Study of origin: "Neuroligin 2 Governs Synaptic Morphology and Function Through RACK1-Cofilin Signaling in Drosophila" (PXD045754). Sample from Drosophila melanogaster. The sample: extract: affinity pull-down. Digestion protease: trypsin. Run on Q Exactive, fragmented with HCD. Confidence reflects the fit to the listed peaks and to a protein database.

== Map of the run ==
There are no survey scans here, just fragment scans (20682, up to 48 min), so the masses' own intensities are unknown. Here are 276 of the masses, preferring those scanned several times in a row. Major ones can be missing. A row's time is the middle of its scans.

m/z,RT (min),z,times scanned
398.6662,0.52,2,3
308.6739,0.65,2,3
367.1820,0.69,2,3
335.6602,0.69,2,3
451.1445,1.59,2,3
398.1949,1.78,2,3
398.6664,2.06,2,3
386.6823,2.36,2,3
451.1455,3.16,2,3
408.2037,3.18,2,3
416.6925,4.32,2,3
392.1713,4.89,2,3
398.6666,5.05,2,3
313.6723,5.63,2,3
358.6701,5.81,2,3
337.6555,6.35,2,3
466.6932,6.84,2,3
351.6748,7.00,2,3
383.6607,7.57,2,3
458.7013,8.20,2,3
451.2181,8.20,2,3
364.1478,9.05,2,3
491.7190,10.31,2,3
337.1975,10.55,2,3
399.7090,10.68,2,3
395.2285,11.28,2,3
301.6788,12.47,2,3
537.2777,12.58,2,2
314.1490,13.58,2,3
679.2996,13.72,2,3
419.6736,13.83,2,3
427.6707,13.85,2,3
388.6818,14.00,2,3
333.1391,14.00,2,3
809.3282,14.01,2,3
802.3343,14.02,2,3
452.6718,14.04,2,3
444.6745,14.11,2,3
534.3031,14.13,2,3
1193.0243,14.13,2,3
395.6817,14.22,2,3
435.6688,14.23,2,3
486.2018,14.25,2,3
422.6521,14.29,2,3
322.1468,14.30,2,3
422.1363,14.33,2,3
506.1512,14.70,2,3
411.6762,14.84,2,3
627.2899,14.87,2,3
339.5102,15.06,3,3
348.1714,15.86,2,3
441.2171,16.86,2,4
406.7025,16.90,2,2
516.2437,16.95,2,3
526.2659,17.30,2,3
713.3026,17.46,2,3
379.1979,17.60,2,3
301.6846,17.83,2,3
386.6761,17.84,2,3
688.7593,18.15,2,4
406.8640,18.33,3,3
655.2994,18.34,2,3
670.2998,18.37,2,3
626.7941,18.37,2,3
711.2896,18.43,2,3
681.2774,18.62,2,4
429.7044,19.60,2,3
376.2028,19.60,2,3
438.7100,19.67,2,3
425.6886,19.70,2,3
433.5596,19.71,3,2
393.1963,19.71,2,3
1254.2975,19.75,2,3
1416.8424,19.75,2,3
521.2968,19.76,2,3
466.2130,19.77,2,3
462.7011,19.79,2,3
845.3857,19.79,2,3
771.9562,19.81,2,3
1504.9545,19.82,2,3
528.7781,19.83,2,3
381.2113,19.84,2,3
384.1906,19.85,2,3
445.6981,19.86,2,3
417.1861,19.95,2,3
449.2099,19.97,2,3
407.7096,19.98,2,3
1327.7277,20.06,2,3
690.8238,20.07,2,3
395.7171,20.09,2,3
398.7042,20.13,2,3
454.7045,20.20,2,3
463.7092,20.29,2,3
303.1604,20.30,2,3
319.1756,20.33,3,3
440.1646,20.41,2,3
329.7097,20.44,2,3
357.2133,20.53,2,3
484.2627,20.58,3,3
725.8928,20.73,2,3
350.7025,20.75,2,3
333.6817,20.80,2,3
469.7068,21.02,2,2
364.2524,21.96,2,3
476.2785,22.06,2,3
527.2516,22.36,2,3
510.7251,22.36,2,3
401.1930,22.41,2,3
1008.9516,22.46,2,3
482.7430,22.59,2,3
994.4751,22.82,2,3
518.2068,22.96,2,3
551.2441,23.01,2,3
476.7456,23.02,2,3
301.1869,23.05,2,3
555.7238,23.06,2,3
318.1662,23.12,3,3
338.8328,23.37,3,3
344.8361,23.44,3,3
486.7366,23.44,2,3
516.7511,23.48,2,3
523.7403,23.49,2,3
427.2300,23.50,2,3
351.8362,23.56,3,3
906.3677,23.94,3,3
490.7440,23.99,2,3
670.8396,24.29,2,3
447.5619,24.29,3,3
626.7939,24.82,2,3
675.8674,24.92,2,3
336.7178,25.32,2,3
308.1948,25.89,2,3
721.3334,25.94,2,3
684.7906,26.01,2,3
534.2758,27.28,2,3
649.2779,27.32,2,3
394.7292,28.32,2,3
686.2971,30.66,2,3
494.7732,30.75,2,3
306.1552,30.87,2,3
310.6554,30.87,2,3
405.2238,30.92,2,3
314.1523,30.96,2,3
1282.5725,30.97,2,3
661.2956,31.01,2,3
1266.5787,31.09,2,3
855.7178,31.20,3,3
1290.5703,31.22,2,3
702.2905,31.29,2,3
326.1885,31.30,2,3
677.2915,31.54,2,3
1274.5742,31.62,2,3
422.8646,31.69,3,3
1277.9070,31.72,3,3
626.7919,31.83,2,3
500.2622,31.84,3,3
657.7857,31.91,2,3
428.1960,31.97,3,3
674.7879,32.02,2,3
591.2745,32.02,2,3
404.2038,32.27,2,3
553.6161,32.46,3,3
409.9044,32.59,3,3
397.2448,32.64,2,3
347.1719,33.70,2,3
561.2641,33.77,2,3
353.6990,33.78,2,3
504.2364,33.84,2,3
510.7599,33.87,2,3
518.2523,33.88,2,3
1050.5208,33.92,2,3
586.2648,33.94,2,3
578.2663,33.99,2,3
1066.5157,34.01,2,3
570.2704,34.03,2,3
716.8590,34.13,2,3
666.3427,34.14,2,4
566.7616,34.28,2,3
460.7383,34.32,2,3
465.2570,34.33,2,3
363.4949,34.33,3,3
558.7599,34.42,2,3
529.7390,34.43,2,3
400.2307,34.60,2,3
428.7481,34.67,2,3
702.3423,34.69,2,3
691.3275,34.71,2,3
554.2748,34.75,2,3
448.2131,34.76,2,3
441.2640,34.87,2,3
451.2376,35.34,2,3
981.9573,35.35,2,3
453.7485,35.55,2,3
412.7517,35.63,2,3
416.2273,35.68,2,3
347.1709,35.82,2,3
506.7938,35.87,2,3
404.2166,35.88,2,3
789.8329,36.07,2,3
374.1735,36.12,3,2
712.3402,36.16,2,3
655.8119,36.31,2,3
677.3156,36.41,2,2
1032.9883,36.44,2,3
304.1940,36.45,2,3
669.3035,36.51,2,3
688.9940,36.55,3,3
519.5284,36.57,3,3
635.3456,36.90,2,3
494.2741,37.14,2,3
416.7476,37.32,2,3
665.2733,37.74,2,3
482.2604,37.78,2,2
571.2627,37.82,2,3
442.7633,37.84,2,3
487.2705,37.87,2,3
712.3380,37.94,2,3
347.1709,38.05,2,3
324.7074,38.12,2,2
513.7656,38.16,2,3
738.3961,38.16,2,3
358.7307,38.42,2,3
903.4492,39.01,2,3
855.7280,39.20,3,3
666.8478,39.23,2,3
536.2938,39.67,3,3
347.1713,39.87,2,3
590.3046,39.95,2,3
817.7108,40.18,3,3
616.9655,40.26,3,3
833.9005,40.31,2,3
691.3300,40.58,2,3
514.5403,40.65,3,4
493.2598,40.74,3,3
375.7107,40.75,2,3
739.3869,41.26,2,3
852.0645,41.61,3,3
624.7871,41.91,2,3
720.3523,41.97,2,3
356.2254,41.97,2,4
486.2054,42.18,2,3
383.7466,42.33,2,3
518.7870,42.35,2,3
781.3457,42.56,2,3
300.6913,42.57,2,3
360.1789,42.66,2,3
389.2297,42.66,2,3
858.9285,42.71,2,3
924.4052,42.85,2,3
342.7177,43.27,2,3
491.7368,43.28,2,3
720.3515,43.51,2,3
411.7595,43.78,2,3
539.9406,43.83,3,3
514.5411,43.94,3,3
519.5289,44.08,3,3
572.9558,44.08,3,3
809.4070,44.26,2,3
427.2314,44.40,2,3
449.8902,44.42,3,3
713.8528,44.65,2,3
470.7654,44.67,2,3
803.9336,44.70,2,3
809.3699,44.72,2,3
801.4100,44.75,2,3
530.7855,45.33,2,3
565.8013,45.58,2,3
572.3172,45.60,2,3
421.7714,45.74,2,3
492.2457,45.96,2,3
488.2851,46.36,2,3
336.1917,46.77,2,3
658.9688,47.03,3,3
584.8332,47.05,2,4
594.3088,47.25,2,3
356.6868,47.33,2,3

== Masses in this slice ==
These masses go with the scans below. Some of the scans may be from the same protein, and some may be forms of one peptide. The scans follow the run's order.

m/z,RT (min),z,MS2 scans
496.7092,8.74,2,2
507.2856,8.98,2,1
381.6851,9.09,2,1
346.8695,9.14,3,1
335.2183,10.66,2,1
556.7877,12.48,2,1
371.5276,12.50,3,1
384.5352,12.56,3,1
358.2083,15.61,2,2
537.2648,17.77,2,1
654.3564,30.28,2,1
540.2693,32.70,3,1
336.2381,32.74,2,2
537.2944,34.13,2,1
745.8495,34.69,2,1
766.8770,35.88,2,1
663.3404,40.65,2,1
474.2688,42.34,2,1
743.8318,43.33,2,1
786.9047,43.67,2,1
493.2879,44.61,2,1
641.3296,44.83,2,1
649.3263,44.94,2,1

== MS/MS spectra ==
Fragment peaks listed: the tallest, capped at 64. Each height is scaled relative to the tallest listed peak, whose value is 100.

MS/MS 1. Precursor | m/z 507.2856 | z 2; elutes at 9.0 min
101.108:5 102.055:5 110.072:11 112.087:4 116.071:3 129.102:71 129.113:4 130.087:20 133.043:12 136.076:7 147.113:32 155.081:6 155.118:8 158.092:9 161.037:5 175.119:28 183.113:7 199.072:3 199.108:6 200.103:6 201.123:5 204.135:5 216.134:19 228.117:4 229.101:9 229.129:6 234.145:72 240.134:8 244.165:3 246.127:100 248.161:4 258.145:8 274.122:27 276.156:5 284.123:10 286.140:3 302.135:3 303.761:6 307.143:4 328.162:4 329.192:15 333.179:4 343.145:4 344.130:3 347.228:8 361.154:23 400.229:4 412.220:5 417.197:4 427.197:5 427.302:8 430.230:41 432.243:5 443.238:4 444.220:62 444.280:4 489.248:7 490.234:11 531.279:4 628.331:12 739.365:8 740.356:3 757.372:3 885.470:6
Candidate: KKEPTPGEK
Certainty: 0.99
Source protein: Zinc finger protein on ecdysone puffs (Pep, P41073)
Ions assigned:
101.108,a1
102.055,imm. E
129.102,y1-H2O
130.087,y1-NH3
147.113,y1
258.145,y2-H2O
276.156,y2
333.179,y3
412.220,y4-H2O
430.230,y4
443.238,y8^2
531.279,y5
628.331,y6
739.365,y7-H2O
757.372,y7
885.470,y8

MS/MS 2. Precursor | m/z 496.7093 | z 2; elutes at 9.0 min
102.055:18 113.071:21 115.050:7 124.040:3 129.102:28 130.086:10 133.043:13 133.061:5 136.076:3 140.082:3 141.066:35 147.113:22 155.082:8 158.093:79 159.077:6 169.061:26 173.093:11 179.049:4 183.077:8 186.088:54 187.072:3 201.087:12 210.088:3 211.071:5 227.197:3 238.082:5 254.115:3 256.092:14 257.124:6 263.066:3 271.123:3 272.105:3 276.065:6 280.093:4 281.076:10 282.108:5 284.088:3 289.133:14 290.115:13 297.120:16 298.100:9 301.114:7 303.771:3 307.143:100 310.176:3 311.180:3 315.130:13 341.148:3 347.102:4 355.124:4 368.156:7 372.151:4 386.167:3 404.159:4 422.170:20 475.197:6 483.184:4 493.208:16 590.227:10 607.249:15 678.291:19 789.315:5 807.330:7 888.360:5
Candidate: NAEANADC[Carbamidomethyl]K
Certainty: 0.99
Source protein: Large ribosomal subunit protein uL22 (RpL17, Q9W3W8)
Ions assigned:
102.055,imm. E
129.102,y1-H2O
130.086,y1-NH3
133.043,imm. C(cam)
147.113,y1
158.093,a2
159.077,internal AD-CO
169.061,b2-NH3
173.093,internal AE-CO
183.077,internal AE-H2O
186.088,b2
187.072,internal AD
201.087,internal AE
257.124,internal ANA
276.065,internal DC[Carbamidomethyl]
289.133,y2-H2O
290.115,y2-NH3
297.120,b3-H2O
298.100,b3-NH3
301.114,internal NAD
307.143,y2
315.130,b3
347.102,internal ADC[Carbamidomethyl]
368.156,b4-H2O
372.151,internal ANAD
386.167,b4
404.159,y3-H2O
422.170,y3
475.197,y4-H2O
483.184,b5-NH3
493.208,y4
590.227,y5-NH3
607.249,y5
678.291,y6
789.315,y7-H2O
807.330,y7

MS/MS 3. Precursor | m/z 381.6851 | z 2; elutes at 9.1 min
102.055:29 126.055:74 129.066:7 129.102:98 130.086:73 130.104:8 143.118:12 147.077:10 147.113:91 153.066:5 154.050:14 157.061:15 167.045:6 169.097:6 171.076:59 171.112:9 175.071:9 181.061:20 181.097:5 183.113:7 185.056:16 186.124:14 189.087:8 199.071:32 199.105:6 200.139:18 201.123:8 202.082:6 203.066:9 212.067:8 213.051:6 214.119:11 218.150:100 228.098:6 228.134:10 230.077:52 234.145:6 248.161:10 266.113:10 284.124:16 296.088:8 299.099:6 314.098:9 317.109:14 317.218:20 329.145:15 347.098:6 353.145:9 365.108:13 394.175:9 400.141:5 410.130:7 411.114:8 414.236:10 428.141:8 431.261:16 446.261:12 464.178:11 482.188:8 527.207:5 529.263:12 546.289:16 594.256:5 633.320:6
Candidate: ESDNVAK
Certainty: 0.99
Source protein: Large ribosomal subunit protein uL22 (RpL17, Q9W3W8)
Ions assigned:
102.055,a1
129.102,y1-H2O
130.086,y1-NH3
130.104,y1-H2O 13C
147.113,y1
189.087,a2
199.071,b2-H2O
200.139,y2-H2O
201.123,y2-NH3
218.150,y2
299.099,internal SDN-H2O
314.098,b3-H2O
317.109,internal SDN
317.218,y3
329.145,internal DNV
414.236,y4-NH3
428.141,b4-H2O
431.261,y4
527.207,b5-H2O
529.263,y5-NH3
546.289,y5
633.320,y6

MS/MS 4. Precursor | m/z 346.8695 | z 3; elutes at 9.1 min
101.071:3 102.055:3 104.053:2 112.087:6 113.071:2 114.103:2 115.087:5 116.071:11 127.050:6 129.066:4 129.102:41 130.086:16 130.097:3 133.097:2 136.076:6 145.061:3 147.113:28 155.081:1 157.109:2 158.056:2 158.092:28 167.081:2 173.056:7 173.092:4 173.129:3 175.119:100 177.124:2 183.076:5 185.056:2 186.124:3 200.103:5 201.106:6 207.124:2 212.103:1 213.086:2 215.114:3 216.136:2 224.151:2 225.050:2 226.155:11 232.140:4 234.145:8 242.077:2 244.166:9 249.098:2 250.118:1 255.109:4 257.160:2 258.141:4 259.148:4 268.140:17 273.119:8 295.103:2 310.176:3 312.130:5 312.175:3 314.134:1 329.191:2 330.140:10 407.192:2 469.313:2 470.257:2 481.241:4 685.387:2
Candidate: AGKPSEPKPK
Certainty: 0.90
Source protein: Hsc70-interacting protein 2 (HIP-R, Q86DS1)
Ions assigned:
101.071,a2
102.055,imm. E
129.066,b2
129.102,y1-H2O
130.086,y1-NH3
147.113,y1
226.155,y2-H2O
244.166,y2
257.160,b3
469.313,y4
685.387,y6

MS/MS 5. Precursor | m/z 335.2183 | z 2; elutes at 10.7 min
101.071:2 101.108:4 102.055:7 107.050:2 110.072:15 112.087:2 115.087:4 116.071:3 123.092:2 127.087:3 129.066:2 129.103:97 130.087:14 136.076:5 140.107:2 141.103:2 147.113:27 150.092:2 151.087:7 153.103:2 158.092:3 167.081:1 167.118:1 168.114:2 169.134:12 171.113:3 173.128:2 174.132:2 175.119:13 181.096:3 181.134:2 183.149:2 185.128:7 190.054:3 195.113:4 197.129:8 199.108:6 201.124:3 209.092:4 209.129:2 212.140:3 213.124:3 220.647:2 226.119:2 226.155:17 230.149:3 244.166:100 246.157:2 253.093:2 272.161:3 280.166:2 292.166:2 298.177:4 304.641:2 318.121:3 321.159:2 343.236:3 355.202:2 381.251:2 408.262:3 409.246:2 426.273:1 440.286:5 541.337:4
Candidate: no confident match

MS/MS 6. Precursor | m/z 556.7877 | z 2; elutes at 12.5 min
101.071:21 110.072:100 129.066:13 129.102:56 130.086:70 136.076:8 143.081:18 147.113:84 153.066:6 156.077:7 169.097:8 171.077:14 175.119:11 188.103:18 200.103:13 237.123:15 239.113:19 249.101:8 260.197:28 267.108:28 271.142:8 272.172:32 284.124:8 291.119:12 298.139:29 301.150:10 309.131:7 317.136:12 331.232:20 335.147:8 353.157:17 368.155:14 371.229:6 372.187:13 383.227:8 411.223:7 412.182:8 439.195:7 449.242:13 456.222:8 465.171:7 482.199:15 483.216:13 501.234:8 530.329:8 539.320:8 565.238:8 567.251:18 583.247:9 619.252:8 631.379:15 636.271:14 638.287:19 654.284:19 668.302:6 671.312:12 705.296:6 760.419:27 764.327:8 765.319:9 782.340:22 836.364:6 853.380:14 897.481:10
Candidate: NTHETAQAIK
Certainty: 0.99
Source protein: Large ribosomal subunit protein uL22 (RpL17, Q9W3W8)
Ions assigned:
101.071,imm. Q
110.072,imm. H
129.102,y1-H2O
130.086,y1-NH3
147.113,y1
188.103,a2
200.103,internal AQ
239.113,internal TH
260.197,y2
267.108,internal HE
271.142,internal AQA
301.150,internal TAQ
331.232,y3
335.147,b3-H2O
353.157,b3
368.155,internal THE
372.187,internal TAQA
439.195,internal HETA
449.242,y8^2
465.171,b4-NH3
482.199,b4
530.329,y5
565.238,b5-H2O
583.247,b5
631.379,y6
636.271,b6-H2O
654.284,b6
760.419,y7
764.327,b7-H2O
765.319,b7-NH3
782.340,b7
853.380,b8
897.481,y8

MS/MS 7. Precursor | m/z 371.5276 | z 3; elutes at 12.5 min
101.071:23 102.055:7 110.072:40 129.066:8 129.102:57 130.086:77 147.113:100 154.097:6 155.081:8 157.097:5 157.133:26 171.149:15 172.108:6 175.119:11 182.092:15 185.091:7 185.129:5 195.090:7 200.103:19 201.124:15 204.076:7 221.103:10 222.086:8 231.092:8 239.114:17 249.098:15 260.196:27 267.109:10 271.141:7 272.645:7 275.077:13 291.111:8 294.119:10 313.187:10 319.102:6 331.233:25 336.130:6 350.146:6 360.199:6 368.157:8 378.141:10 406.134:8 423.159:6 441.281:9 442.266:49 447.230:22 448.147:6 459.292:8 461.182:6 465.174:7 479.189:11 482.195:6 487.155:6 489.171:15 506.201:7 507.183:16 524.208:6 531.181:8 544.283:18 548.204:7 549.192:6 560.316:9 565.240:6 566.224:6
The same neutral mass as scan 6, at another charge and at about the same time. Recurring here: scan 6's b4, y1, y2 and y3.
Candidate: NTHETAQAIK
Certainty: 0.99
Source protein: Large ribosomal subunit protein uL22 (RpL17, Q9W3W8)
Ions assigned:
101.071,imm. Q
102.055,imm. E
110.072,imm. H
129.102,y1-H2O
130.086,y1-NH3
147.113,y1
260.196,y2
271.141,internal AQA
313.187,internal QAI
331.233,y3
336.130,b3-NH3
350.146,internal THE-H2O
368.157,internal THE
441.281,y4-H2O
442.266,y4-NH3
459.292,y4
465.174,b4-NH3
482.195,b4
565.240,b5-H2O
566.224,b5-NH3

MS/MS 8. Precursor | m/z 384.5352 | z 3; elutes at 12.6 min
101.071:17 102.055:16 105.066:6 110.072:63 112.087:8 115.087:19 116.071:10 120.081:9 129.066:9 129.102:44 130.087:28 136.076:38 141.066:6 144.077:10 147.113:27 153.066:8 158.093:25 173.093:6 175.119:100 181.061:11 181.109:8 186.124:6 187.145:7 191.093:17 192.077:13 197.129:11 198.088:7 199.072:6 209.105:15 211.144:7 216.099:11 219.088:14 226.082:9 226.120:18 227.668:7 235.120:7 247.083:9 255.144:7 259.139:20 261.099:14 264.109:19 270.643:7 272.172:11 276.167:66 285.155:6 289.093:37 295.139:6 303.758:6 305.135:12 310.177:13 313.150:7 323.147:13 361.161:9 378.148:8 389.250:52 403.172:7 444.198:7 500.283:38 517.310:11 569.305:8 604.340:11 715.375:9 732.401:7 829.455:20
Candidate: NAHPQSQITR
Certainty: 0.99
Source protein: Actin-interacting protein 1 (flr, Q9VU68)
Ions assigned:
101.071,imm. Q
110.072,imm. H
112.087,imm. R-NH3
158.093,a2
175.119,y1
181.109,internal AH-CO
186.124,y3-H2O^2
198.088,internal QS-H2O
209.105,internal AH
216.099,internal QS
226.120,internal PQ
235.120,internal HP
259.139,y2-NH3
276.167,y2
295.139,internal PQS-H2O
305.135,b3-H2O
313.150,internal PQS
323.147,b3
389.250,y3
403.172,b4-NH3
500.283,y4-NH3
517.310,y4
604.340,y5
715.375,y6-NH3
732.401,y6
829.455,y7

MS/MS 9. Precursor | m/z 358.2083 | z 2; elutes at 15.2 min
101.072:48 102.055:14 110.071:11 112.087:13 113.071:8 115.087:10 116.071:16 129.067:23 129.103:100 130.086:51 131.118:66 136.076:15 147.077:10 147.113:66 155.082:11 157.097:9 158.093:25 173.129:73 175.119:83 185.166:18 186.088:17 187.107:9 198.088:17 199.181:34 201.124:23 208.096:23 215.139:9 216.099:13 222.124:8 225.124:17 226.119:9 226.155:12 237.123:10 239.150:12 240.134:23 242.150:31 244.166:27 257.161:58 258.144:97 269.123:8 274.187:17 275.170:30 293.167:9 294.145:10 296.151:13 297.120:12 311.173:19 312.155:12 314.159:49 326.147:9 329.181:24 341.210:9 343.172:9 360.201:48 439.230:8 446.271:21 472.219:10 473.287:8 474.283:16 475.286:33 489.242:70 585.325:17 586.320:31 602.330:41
Candidate: unassigned

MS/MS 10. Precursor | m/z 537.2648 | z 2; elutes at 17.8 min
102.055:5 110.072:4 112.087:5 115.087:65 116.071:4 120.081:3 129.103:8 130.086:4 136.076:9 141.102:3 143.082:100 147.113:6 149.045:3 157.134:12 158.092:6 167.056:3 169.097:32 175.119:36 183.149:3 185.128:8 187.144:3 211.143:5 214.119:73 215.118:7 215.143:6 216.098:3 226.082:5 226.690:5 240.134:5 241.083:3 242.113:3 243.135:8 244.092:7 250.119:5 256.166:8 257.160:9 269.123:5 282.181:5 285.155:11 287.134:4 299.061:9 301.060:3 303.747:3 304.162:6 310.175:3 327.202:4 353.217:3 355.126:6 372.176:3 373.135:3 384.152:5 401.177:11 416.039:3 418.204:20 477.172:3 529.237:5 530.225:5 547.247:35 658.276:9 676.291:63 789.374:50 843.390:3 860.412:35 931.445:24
Candidate: AAAALEENER
Certainty: 0.99
Source protein: Zinc finger protein on ecdysone puffs (Pep, P41073)
Ions assigned:
102.055,imm. E
112.087,imm. R-NH3
115.087,a2
143.082,b2
157.134,internal AL-CO
158.092,y1-NH3
175.119,y1
185.128,internal AL
214.119,b3
216.098,internal EN-CO
226.082,internal EN-H2O
243.135,internal LE
244.092,internal EN
256.166,internal AAL
257.160,a4
285.155,b4
287.134,y2-NH3
304.162,y2
327.202,internal AAAL
355.126,internal EEN-H2O
372.176,internal LEE
373.135,internal EEN
401.177,y3-NH3
418.204,y3
529.237,y4-H2O
530.225,y4-NH3
547.247,y4
658.276,y5-H2O
676.291,y5
789.374,y6
843.390,y7-NH3
860.412,y7
931.445,y8

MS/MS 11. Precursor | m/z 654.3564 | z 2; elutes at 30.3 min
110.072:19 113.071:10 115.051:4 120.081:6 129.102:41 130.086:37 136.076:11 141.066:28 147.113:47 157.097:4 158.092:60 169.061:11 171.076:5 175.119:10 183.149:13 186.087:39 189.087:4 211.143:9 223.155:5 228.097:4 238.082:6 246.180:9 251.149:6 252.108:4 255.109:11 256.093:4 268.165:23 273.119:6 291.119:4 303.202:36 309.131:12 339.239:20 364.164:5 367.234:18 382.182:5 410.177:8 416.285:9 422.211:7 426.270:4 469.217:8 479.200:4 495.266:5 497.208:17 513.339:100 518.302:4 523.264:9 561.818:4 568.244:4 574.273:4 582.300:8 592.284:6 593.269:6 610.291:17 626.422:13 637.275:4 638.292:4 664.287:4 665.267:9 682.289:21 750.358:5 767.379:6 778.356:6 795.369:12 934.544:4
Candidate: NASTGNHIPIGVK
Certainty: 0.99
Source protein: 10 kDa heat shock protein, mitochondrial (Dmel\CG11267, Q9VU35)
Ions assigned:
110.072,imm. H
129.102,y1-H2O
130.086,y1-NH3
147.113,y1
157.097,internal GV
158.092,a2
169.061,b2-NH3
171.076,internal ST-H2O
183.149,internal IP-CO
186.087,b2
189.087,internal ST
211.143,internal IP
223.155,internal HI-CO
246.180,y2
251.149,internal HI
252.108,internal NH
255.109,b3-H2O
256.093,b3-NH3
268.165,internal PIG
273.119,b3
303.202,y3
309.131,internal GNH
367.234,internal PIGV
410.177,internal TGNH
416.285,y4
422.211,internal GNHI
513.339,y5
518.302,y10^2
561.818,y11^2
626.422,y6
665.267,b7-NH3
682.289,b7
767.379,a8
795.369,b8
934.544,y9

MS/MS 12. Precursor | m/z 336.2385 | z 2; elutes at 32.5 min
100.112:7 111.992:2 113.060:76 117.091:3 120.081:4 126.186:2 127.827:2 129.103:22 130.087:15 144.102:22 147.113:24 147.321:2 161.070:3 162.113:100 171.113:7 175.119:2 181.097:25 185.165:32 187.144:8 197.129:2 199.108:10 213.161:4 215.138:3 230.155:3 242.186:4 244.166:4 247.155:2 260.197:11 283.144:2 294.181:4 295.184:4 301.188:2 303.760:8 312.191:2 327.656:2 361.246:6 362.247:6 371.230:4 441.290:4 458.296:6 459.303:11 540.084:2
Candidate: no confident match

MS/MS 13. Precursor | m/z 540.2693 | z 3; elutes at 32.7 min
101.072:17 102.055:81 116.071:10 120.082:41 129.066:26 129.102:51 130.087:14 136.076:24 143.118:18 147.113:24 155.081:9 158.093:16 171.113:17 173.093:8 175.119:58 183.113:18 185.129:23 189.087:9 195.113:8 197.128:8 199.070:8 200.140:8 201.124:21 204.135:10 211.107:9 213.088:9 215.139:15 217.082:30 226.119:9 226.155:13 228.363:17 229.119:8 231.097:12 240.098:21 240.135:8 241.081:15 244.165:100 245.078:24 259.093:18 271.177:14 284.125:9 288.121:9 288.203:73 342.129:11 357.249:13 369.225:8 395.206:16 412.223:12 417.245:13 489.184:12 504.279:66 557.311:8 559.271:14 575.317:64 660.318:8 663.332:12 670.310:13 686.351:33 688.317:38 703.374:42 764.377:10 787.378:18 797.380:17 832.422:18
Candidate: KATEEEVEQASELR
Certainty: 0.99
Source protein: Hsc70-interacting protein 2 (HIP-R, Q86DS1)
Ions assigned:
101.072,imm. Q
102.055,imm. E
158.093,y1-NH3
175.119,y1
183.113,b2-NH3
200.140,b2
271.177,y2-NH3
288.121,internal ASE
288.203,y2
412.223,b4-H2O
417.245,y3
489.184,internal TEEE
504.279,y4
557.311,y5-H2O
559.271,b5
575.317,y5
660.318,a6
670.310,b6-H2O
686.351,y6-NH3
688.317,b6
703.374,y6
787.378,b7
832.422,y7

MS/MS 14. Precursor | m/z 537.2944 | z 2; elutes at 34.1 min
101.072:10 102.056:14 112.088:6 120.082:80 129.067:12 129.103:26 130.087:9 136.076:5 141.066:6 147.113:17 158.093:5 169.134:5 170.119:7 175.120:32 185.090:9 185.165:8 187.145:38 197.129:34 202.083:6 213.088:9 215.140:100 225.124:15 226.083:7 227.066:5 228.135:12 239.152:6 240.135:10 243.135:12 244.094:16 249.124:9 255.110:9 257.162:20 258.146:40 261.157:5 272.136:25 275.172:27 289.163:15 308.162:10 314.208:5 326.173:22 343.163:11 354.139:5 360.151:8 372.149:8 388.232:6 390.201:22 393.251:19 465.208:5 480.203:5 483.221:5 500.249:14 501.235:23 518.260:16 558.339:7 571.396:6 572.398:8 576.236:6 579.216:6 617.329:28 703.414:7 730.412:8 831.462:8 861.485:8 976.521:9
Candidate: ELTLVQDQK
Certainty: 0.99
Source protein: Actin-interacting protein 1 (flr, Q9VU68)
Ions assigned:
101.072,imm. Q
102.056,a1
129.103,y1-H2O
130.087,y1-NH3
147.113,y1
215.140,a2
225.124,b2-H2O
243.135,b2
257.162,y2-H2O
258.146,y2-NH3
275.172,y2
314.208,internal TLV
326.173,b3-H2O
343.163,internal VQD
390.201,y3
500.249,y4-H2O
501.235,y4-NH3
518.260,y4
617.329,y5
730.412,y6
831.462,y7

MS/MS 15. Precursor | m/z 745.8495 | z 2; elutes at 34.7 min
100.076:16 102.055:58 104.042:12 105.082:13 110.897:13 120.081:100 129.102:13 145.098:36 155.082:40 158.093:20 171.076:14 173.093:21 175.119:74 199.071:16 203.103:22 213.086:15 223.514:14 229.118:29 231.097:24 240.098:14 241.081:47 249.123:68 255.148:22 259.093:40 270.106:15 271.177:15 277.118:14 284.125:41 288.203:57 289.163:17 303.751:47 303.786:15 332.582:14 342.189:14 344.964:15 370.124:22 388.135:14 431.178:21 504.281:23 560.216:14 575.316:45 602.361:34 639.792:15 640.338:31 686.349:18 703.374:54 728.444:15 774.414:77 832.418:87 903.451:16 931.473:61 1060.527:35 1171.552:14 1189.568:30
Against scan 13, the neutral mass is about 128.10 Da lighter. Shared peaks include scan 13's y1, y2, y4, y5, y6 and y7. Moved by the same mass: that scan's b5 to 431.178 (b4 here), b6 to 560.216 (b5 here).
Candidate: ATEEEVEQASELR
Certainty: 0.99
Source protein: Hsc70-interacting protein 2 (HIP-R, Q86DS1)
Ions assigned:
102.055,imm. E
145.098,a2
155.082,b2-H2O
158.093,y1-NH3
173.093,b2
175.119,y1
203.103,internal TE-CO
213.086,internal TE-H2O
229.118,internal EV
231.097,internal TE
241.081,internal EE-H2O
259.093,internal EE
271.177,y2-NH3
284.125,b3-H2O
288.203,y2
370.124,internal EEE-H2O
388.135,internal EEE
431.178,b4
504.281,y4
560.216,b5
575.316,y5
686.349,y6-NH3
703.374,y6
832.418,y7
931.473,y8
1060.527,y9
1171.552,y10-H2O
1189.568,y10

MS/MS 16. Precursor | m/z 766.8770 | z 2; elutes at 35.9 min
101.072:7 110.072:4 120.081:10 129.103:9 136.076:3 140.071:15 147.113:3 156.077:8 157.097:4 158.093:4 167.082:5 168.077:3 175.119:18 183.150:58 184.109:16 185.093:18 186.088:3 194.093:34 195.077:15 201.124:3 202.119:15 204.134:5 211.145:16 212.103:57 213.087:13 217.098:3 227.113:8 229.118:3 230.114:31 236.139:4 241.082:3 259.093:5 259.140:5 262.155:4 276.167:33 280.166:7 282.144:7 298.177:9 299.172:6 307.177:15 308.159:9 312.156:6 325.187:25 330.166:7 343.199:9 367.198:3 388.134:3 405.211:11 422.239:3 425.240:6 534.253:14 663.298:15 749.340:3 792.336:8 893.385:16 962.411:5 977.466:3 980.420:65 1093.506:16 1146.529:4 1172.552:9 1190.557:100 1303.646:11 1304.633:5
Candidate: QTLPISTEEEETR
Certainty: 0.99
Source protein: Zinc finger protein on ecdysone puffs (Pep, P41073)
Ions assigned:
101.072,a1
158.093,y1-NH3
175.119,y1
183.150,internal LP-CO
201.124,internal IS
202.119,a2
211.145,internal LP
212.103,b2-H2O
213.087,b2-NH3
230.114,b2
241.082,internal EE-H2O
259.093,internal EE
259.140,y2-NH3
276.167,y2
280.166,internal PIS-H2O
298.177,internal PIS
325.187,b3-H2O
343.199,b3
388.134,internal EEE
405.211,y3
422.239,b4-H2O
534.253,y4
663.298,y5
792.336,y6
893.385,y7
962.411,y8-H2O
980.420,y8
1093.506,y9
1172.552,y10-H2O
1190.557,y10
1303.646,y11

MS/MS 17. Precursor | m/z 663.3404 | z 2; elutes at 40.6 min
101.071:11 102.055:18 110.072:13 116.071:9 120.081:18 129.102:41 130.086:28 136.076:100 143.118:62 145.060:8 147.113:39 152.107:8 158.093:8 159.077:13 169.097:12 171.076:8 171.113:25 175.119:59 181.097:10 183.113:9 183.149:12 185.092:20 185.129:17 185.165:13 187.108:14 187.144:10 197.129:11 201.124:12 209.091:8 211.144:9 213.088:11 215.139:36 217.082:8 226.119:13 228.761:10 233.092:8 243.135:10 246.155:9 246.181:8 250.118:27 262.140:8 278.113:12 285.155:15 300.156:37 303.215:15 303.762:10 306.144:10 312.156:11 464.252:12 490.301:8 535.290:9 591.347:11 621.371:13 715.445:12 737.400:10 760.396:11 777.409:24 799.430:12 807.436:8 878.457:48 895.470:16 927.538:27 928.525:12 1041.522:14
Candidate: GLNYTDATTTLR
Certainty: 0.99
Source protein: Protein bicaudal D (BicD, P16568)
Ions assigned:
136.076,imm. Y
143.118,a2
158.093,y1-NH3
171.113,b2
175.119,y1
285.155,b3
490.301,y4
591.347,y5
777.409,y7
878.457,y8
1041.522,y9

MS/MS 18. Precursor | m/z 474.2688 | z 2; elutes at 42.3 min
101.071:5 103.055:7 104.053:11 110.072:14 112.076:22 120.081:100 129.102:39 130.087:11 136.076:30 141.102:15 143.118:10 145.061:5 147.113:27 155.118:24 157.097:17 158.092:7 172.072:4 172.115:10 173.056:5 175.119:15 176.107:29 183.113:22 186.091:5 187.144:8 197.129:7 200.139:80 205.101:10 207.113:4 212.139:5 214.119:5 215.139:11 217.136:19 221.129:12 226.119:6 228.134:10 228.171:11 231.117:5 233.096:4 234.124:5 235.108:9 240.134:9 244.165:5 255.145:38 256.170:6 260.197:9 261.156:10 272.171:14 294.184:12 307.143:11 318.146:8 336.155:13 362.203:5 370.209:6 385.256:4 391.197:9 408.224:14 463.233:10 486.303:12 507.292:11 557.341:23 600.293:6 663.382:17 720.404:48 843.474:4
Candidate: NIYATLPR
Certainty: 0.99
Source protein: Actin-interacting protein 1 (flr, Q9VU68)
Ions assigned:
136.076,imm. Y
158.092,y1-NH3
175.119,y1
200.139,a2
228.134,b2
255.145,y2-NH3
272.171,y2
318.146,internal YAT-H2O
336.155,internal YAT
385.256,y3
391.197,b3
486.303,y4
557.341,y5
720.404,y6

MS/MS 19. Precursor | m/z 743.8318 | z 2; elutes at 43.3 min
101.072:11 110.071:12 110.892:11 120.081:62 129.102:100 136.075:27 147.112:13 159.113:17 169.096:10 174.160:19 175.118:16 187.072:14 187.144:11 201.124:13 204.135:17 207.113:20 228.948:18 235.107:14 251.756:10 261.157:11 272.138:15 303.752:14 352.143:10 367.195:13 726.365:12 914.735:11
Candidate: none found

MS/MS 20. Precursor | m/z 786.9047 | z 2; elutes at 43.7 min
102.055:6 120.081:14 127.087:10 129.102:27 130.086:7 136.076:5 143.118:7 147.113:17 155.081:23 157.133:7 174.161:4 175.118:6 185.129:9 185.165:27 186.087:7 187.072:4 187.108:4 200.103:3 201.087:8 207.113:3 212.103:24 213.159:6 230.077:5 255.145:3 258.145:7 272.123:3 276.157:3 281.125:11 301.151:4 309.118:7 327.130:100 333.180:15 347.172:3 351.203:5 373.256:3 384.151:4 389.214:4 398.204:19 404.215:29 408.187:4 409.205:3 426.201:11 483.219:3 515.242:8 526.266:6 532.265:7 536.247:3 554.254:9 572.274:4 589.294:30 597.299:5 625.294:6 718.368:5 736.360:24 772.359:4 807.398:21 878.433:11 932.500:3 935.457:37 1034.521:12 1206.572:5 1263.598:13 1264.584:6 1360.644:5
Candidate: IVPGGDVGAAFGQAGEK
Certainty: 0.99
Source protein: Hsc70-interacting protein 2 (HIP-R, Q86DS1)
Ions assigned:
102.055,imm. E
120.081,imm. F
127.087,internal PG-CO
129.102,y1-H2O
130.086,y1-NH3
147.113,y1
155.081,internal PG
185.165,a2
186.087,internal GQ
187.072,internal GE
200.103,internal QA
212.103,internal PGG
213.159,b2
230.077,internal GGD
258.145,y2-H2O
272.123,internal GDV
276.157,y2
327.130,internal PGGD
333.180,y3
347.172,internal GAAF
404.215,y4
483.219,internal PGGDVG
515.242,y5-NH3
532.265,y5
572.274,y6-NH3
589.294,y6
736.360,y7
807.398,y8
878.433,y9
935.457,y10
1034.521,y11
1206.572,y13
1263.598,y14
1360.644,y15

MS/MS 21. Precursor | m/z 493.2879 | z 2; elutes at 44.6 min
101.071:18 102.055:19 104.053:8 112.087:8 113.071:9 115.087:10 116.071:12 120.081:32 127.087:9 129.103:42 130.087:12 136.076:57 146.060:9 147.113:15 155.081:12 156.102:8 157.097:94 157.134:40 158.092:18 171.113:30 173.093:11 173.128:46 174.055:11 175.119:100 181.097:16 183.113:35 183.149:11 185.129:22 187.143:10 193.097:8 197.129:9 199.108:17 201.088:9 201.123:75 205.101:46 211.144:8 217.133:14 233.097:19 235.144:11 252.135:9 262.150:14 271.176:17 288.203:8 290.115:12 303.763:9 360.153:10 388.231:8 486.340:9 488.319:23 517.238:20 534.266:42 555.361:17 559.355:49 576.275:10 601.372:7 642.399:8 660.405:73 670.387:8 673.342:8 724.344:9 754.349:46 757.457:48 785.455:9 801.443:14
Candidate: EVPTASLLR
Certainty: 0.90
Ions assigned:
102.055,a1
112.087,imm. R-NH3
158.092,y1-NH3
175.119,y1
201.123,a2
271.176,y2-NH3
288.203,y2
488.319,y4
559.355,y5
642.399,y6-H2O
660.405,y6
757.457,y7

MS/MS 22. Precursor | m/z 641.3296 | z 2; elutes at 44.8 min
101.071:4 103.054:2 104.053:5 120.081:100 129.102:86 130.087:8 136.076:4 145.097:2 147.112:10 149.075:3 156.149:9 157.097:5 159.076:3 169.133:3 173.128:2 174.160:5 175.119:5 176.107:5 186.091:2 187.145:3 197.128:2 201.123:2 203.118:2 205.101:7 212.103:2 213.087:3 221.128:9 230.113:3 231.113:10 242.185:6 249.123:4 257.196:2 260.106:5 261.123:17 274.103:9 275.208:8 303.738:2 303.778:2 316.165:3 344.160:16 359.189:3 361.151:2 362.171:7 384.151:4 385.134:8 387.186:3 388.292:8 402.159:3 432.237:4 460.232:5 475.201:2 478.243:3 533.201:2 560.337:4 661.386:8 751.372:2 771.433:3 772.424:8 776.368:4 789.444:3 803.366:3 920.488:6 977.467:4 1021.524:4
Candidate: [Acetyl]-AFTMQTGDLKK
Certainty: 0.99
Source protein: Hsc70-interacting protein 2 (HIP-R, Q86DS1)
Ions assigned:
101.071,imm. Q
104.053,imm. M
120.081,imm. F
129.102,y1-H2O
130.087,y1-NH3
147.112,y1
159.076,internal TG
212.103,internal QT-H2O
221.128,internal FT-CO
230.113,internal QT
231.113,internal FT-H2O
242.185,internal LK
249.123,internal FT
257.196,y2-H2O
260.106,internal MQ
261.123,b2
274.103,internal TGD
275.208,y2
344.160,b3-H2O
361.151,internal TMQ
362.171,b3
387.186,internal TGDL
388.292,y3
402.159,internal QTGD
475.201,b4-H2O
560.337,y5
661.386,y6
771.433,y7-H2O
772.424,y7-NH3
789.444,y7
920.488,y8
1021.524,y9

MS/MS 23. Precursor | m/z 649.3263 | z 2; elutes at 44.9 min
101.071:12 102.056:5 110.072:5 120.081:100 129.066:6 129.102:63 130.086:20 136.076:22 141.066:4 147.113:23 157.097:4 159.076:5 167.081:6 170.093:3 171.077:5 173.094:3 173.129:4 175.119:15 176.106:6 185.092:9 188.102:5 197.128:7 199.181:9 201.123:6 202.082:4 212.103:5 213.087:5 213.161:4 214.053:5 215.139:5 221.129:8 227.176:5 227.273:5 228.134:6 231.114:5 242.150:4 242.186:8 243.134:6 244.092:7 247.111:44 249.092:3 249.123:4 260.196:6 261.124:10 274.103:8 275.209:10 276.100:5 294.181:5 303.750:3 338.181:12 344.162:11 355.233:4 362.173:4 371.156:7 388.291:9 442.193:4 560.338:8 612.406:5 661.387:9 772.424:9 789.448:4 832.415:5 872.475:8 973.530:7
Compared with scan 22, this peptide measures about 15.99 Da heavier. The peaks in common include scan 22's b2, b3, y1, y2, y3, y5, y6 and y7.
Candidate: [Acetyl]-AFTM[Oxidation]QTGDLKK
Certainty: 0.99
Source protein: Hsc70-interacting protein 2 (HIP-R, Q86DS1)
Ions assigned:
101.071,imm. Q
120.081,imm. F
129.102,y1-H2O
130.086,y1-NH3
147.113,y1
261.124,b2
274.103,internal TGD
275.209,y2
344.162,b3-H2O
362.173,b3
388.291,y3
560.338,y5
661.387,y6
772.424,y7-NH3
789.448,y7
973.530,y9-CH4SO

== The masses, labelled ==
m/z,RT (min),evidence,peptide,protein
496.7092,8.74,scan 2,NAEANADC[Carbamidomethyl]K,RpL17
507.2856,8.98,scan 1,KKEPTPGEK,Pep
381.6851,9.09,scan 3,ESDNVAK,RpL17
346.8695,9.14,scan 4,AGKPSEPKPK,HIP-R
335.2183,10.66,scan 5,unknown,-
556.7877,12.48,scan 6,NTHETAQAIK,RpL17
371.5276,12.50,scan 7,NTHETAQAIK,RpL17
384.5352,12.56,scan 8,NAHPQSQITR,flr
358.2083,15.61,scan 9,unknown,-
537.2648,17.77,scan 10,AAAALEENER,Pep
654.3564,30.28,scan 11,NASTGNHIPIGVK,"10 kDa heat shock protein, mitochondrial (Q9VU35)"
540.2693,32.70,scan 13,KATEEEVEQASELR,HIP-R
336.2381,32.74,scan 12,unknown,-
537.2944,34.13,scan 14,ELTLVQDQK,flr
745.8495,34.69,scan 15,ATEEEVEQASELR,HIP-R
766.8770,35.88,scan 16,QTLPISTEEEETR,Pep
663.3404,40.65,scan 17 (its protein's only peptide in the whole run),GLNYTDATTTLR,BicD (rests on one peptide)
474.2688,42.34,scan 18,NIYATLPR,flr
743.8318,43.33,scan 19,unknown,-
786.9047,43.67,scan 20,IVPGGDVGAAFGQAGEK,HIP-R
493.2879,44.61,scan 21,EVPTASLLR,-
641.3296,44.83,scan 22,[Acetyl]-AFTMQTGDLKK,HIP-R
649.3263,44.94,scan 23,[Acetyl]-AFTM[Oxidation]QTGDLKK,HIP-R

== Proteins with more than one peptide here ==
- Scans 1, 10 and 16: 3 peptides of Zinc finger protein on ecdysone puffs (Pep, P41073). These scans cover residues 189-197, 360-372 and 535-544 of its 716 residues.
- Scans 2, 3, 6 and 7: 3 peptides of Large ribosomal subunit protein uL22 (RpL17, Q9W3W8). These scans cover residues 7-13, 28-37 and 97-105 of its 186 residues.
- Scans 4, 13, 15, 20, 22 and 23: 5 peptides of Hsc70-interacting protein 2 (HIP-R, Q86DS1). These scans cover residues 2-12, 117-130 and 339-365 of its 377 residues.
- Scans 8, 14 and 18: 3 peptides of Actin-interacting protein 1 (flr, Q9VU68). These scans cover residues 13-20, 430-438 and 573-582 of its 608 residues.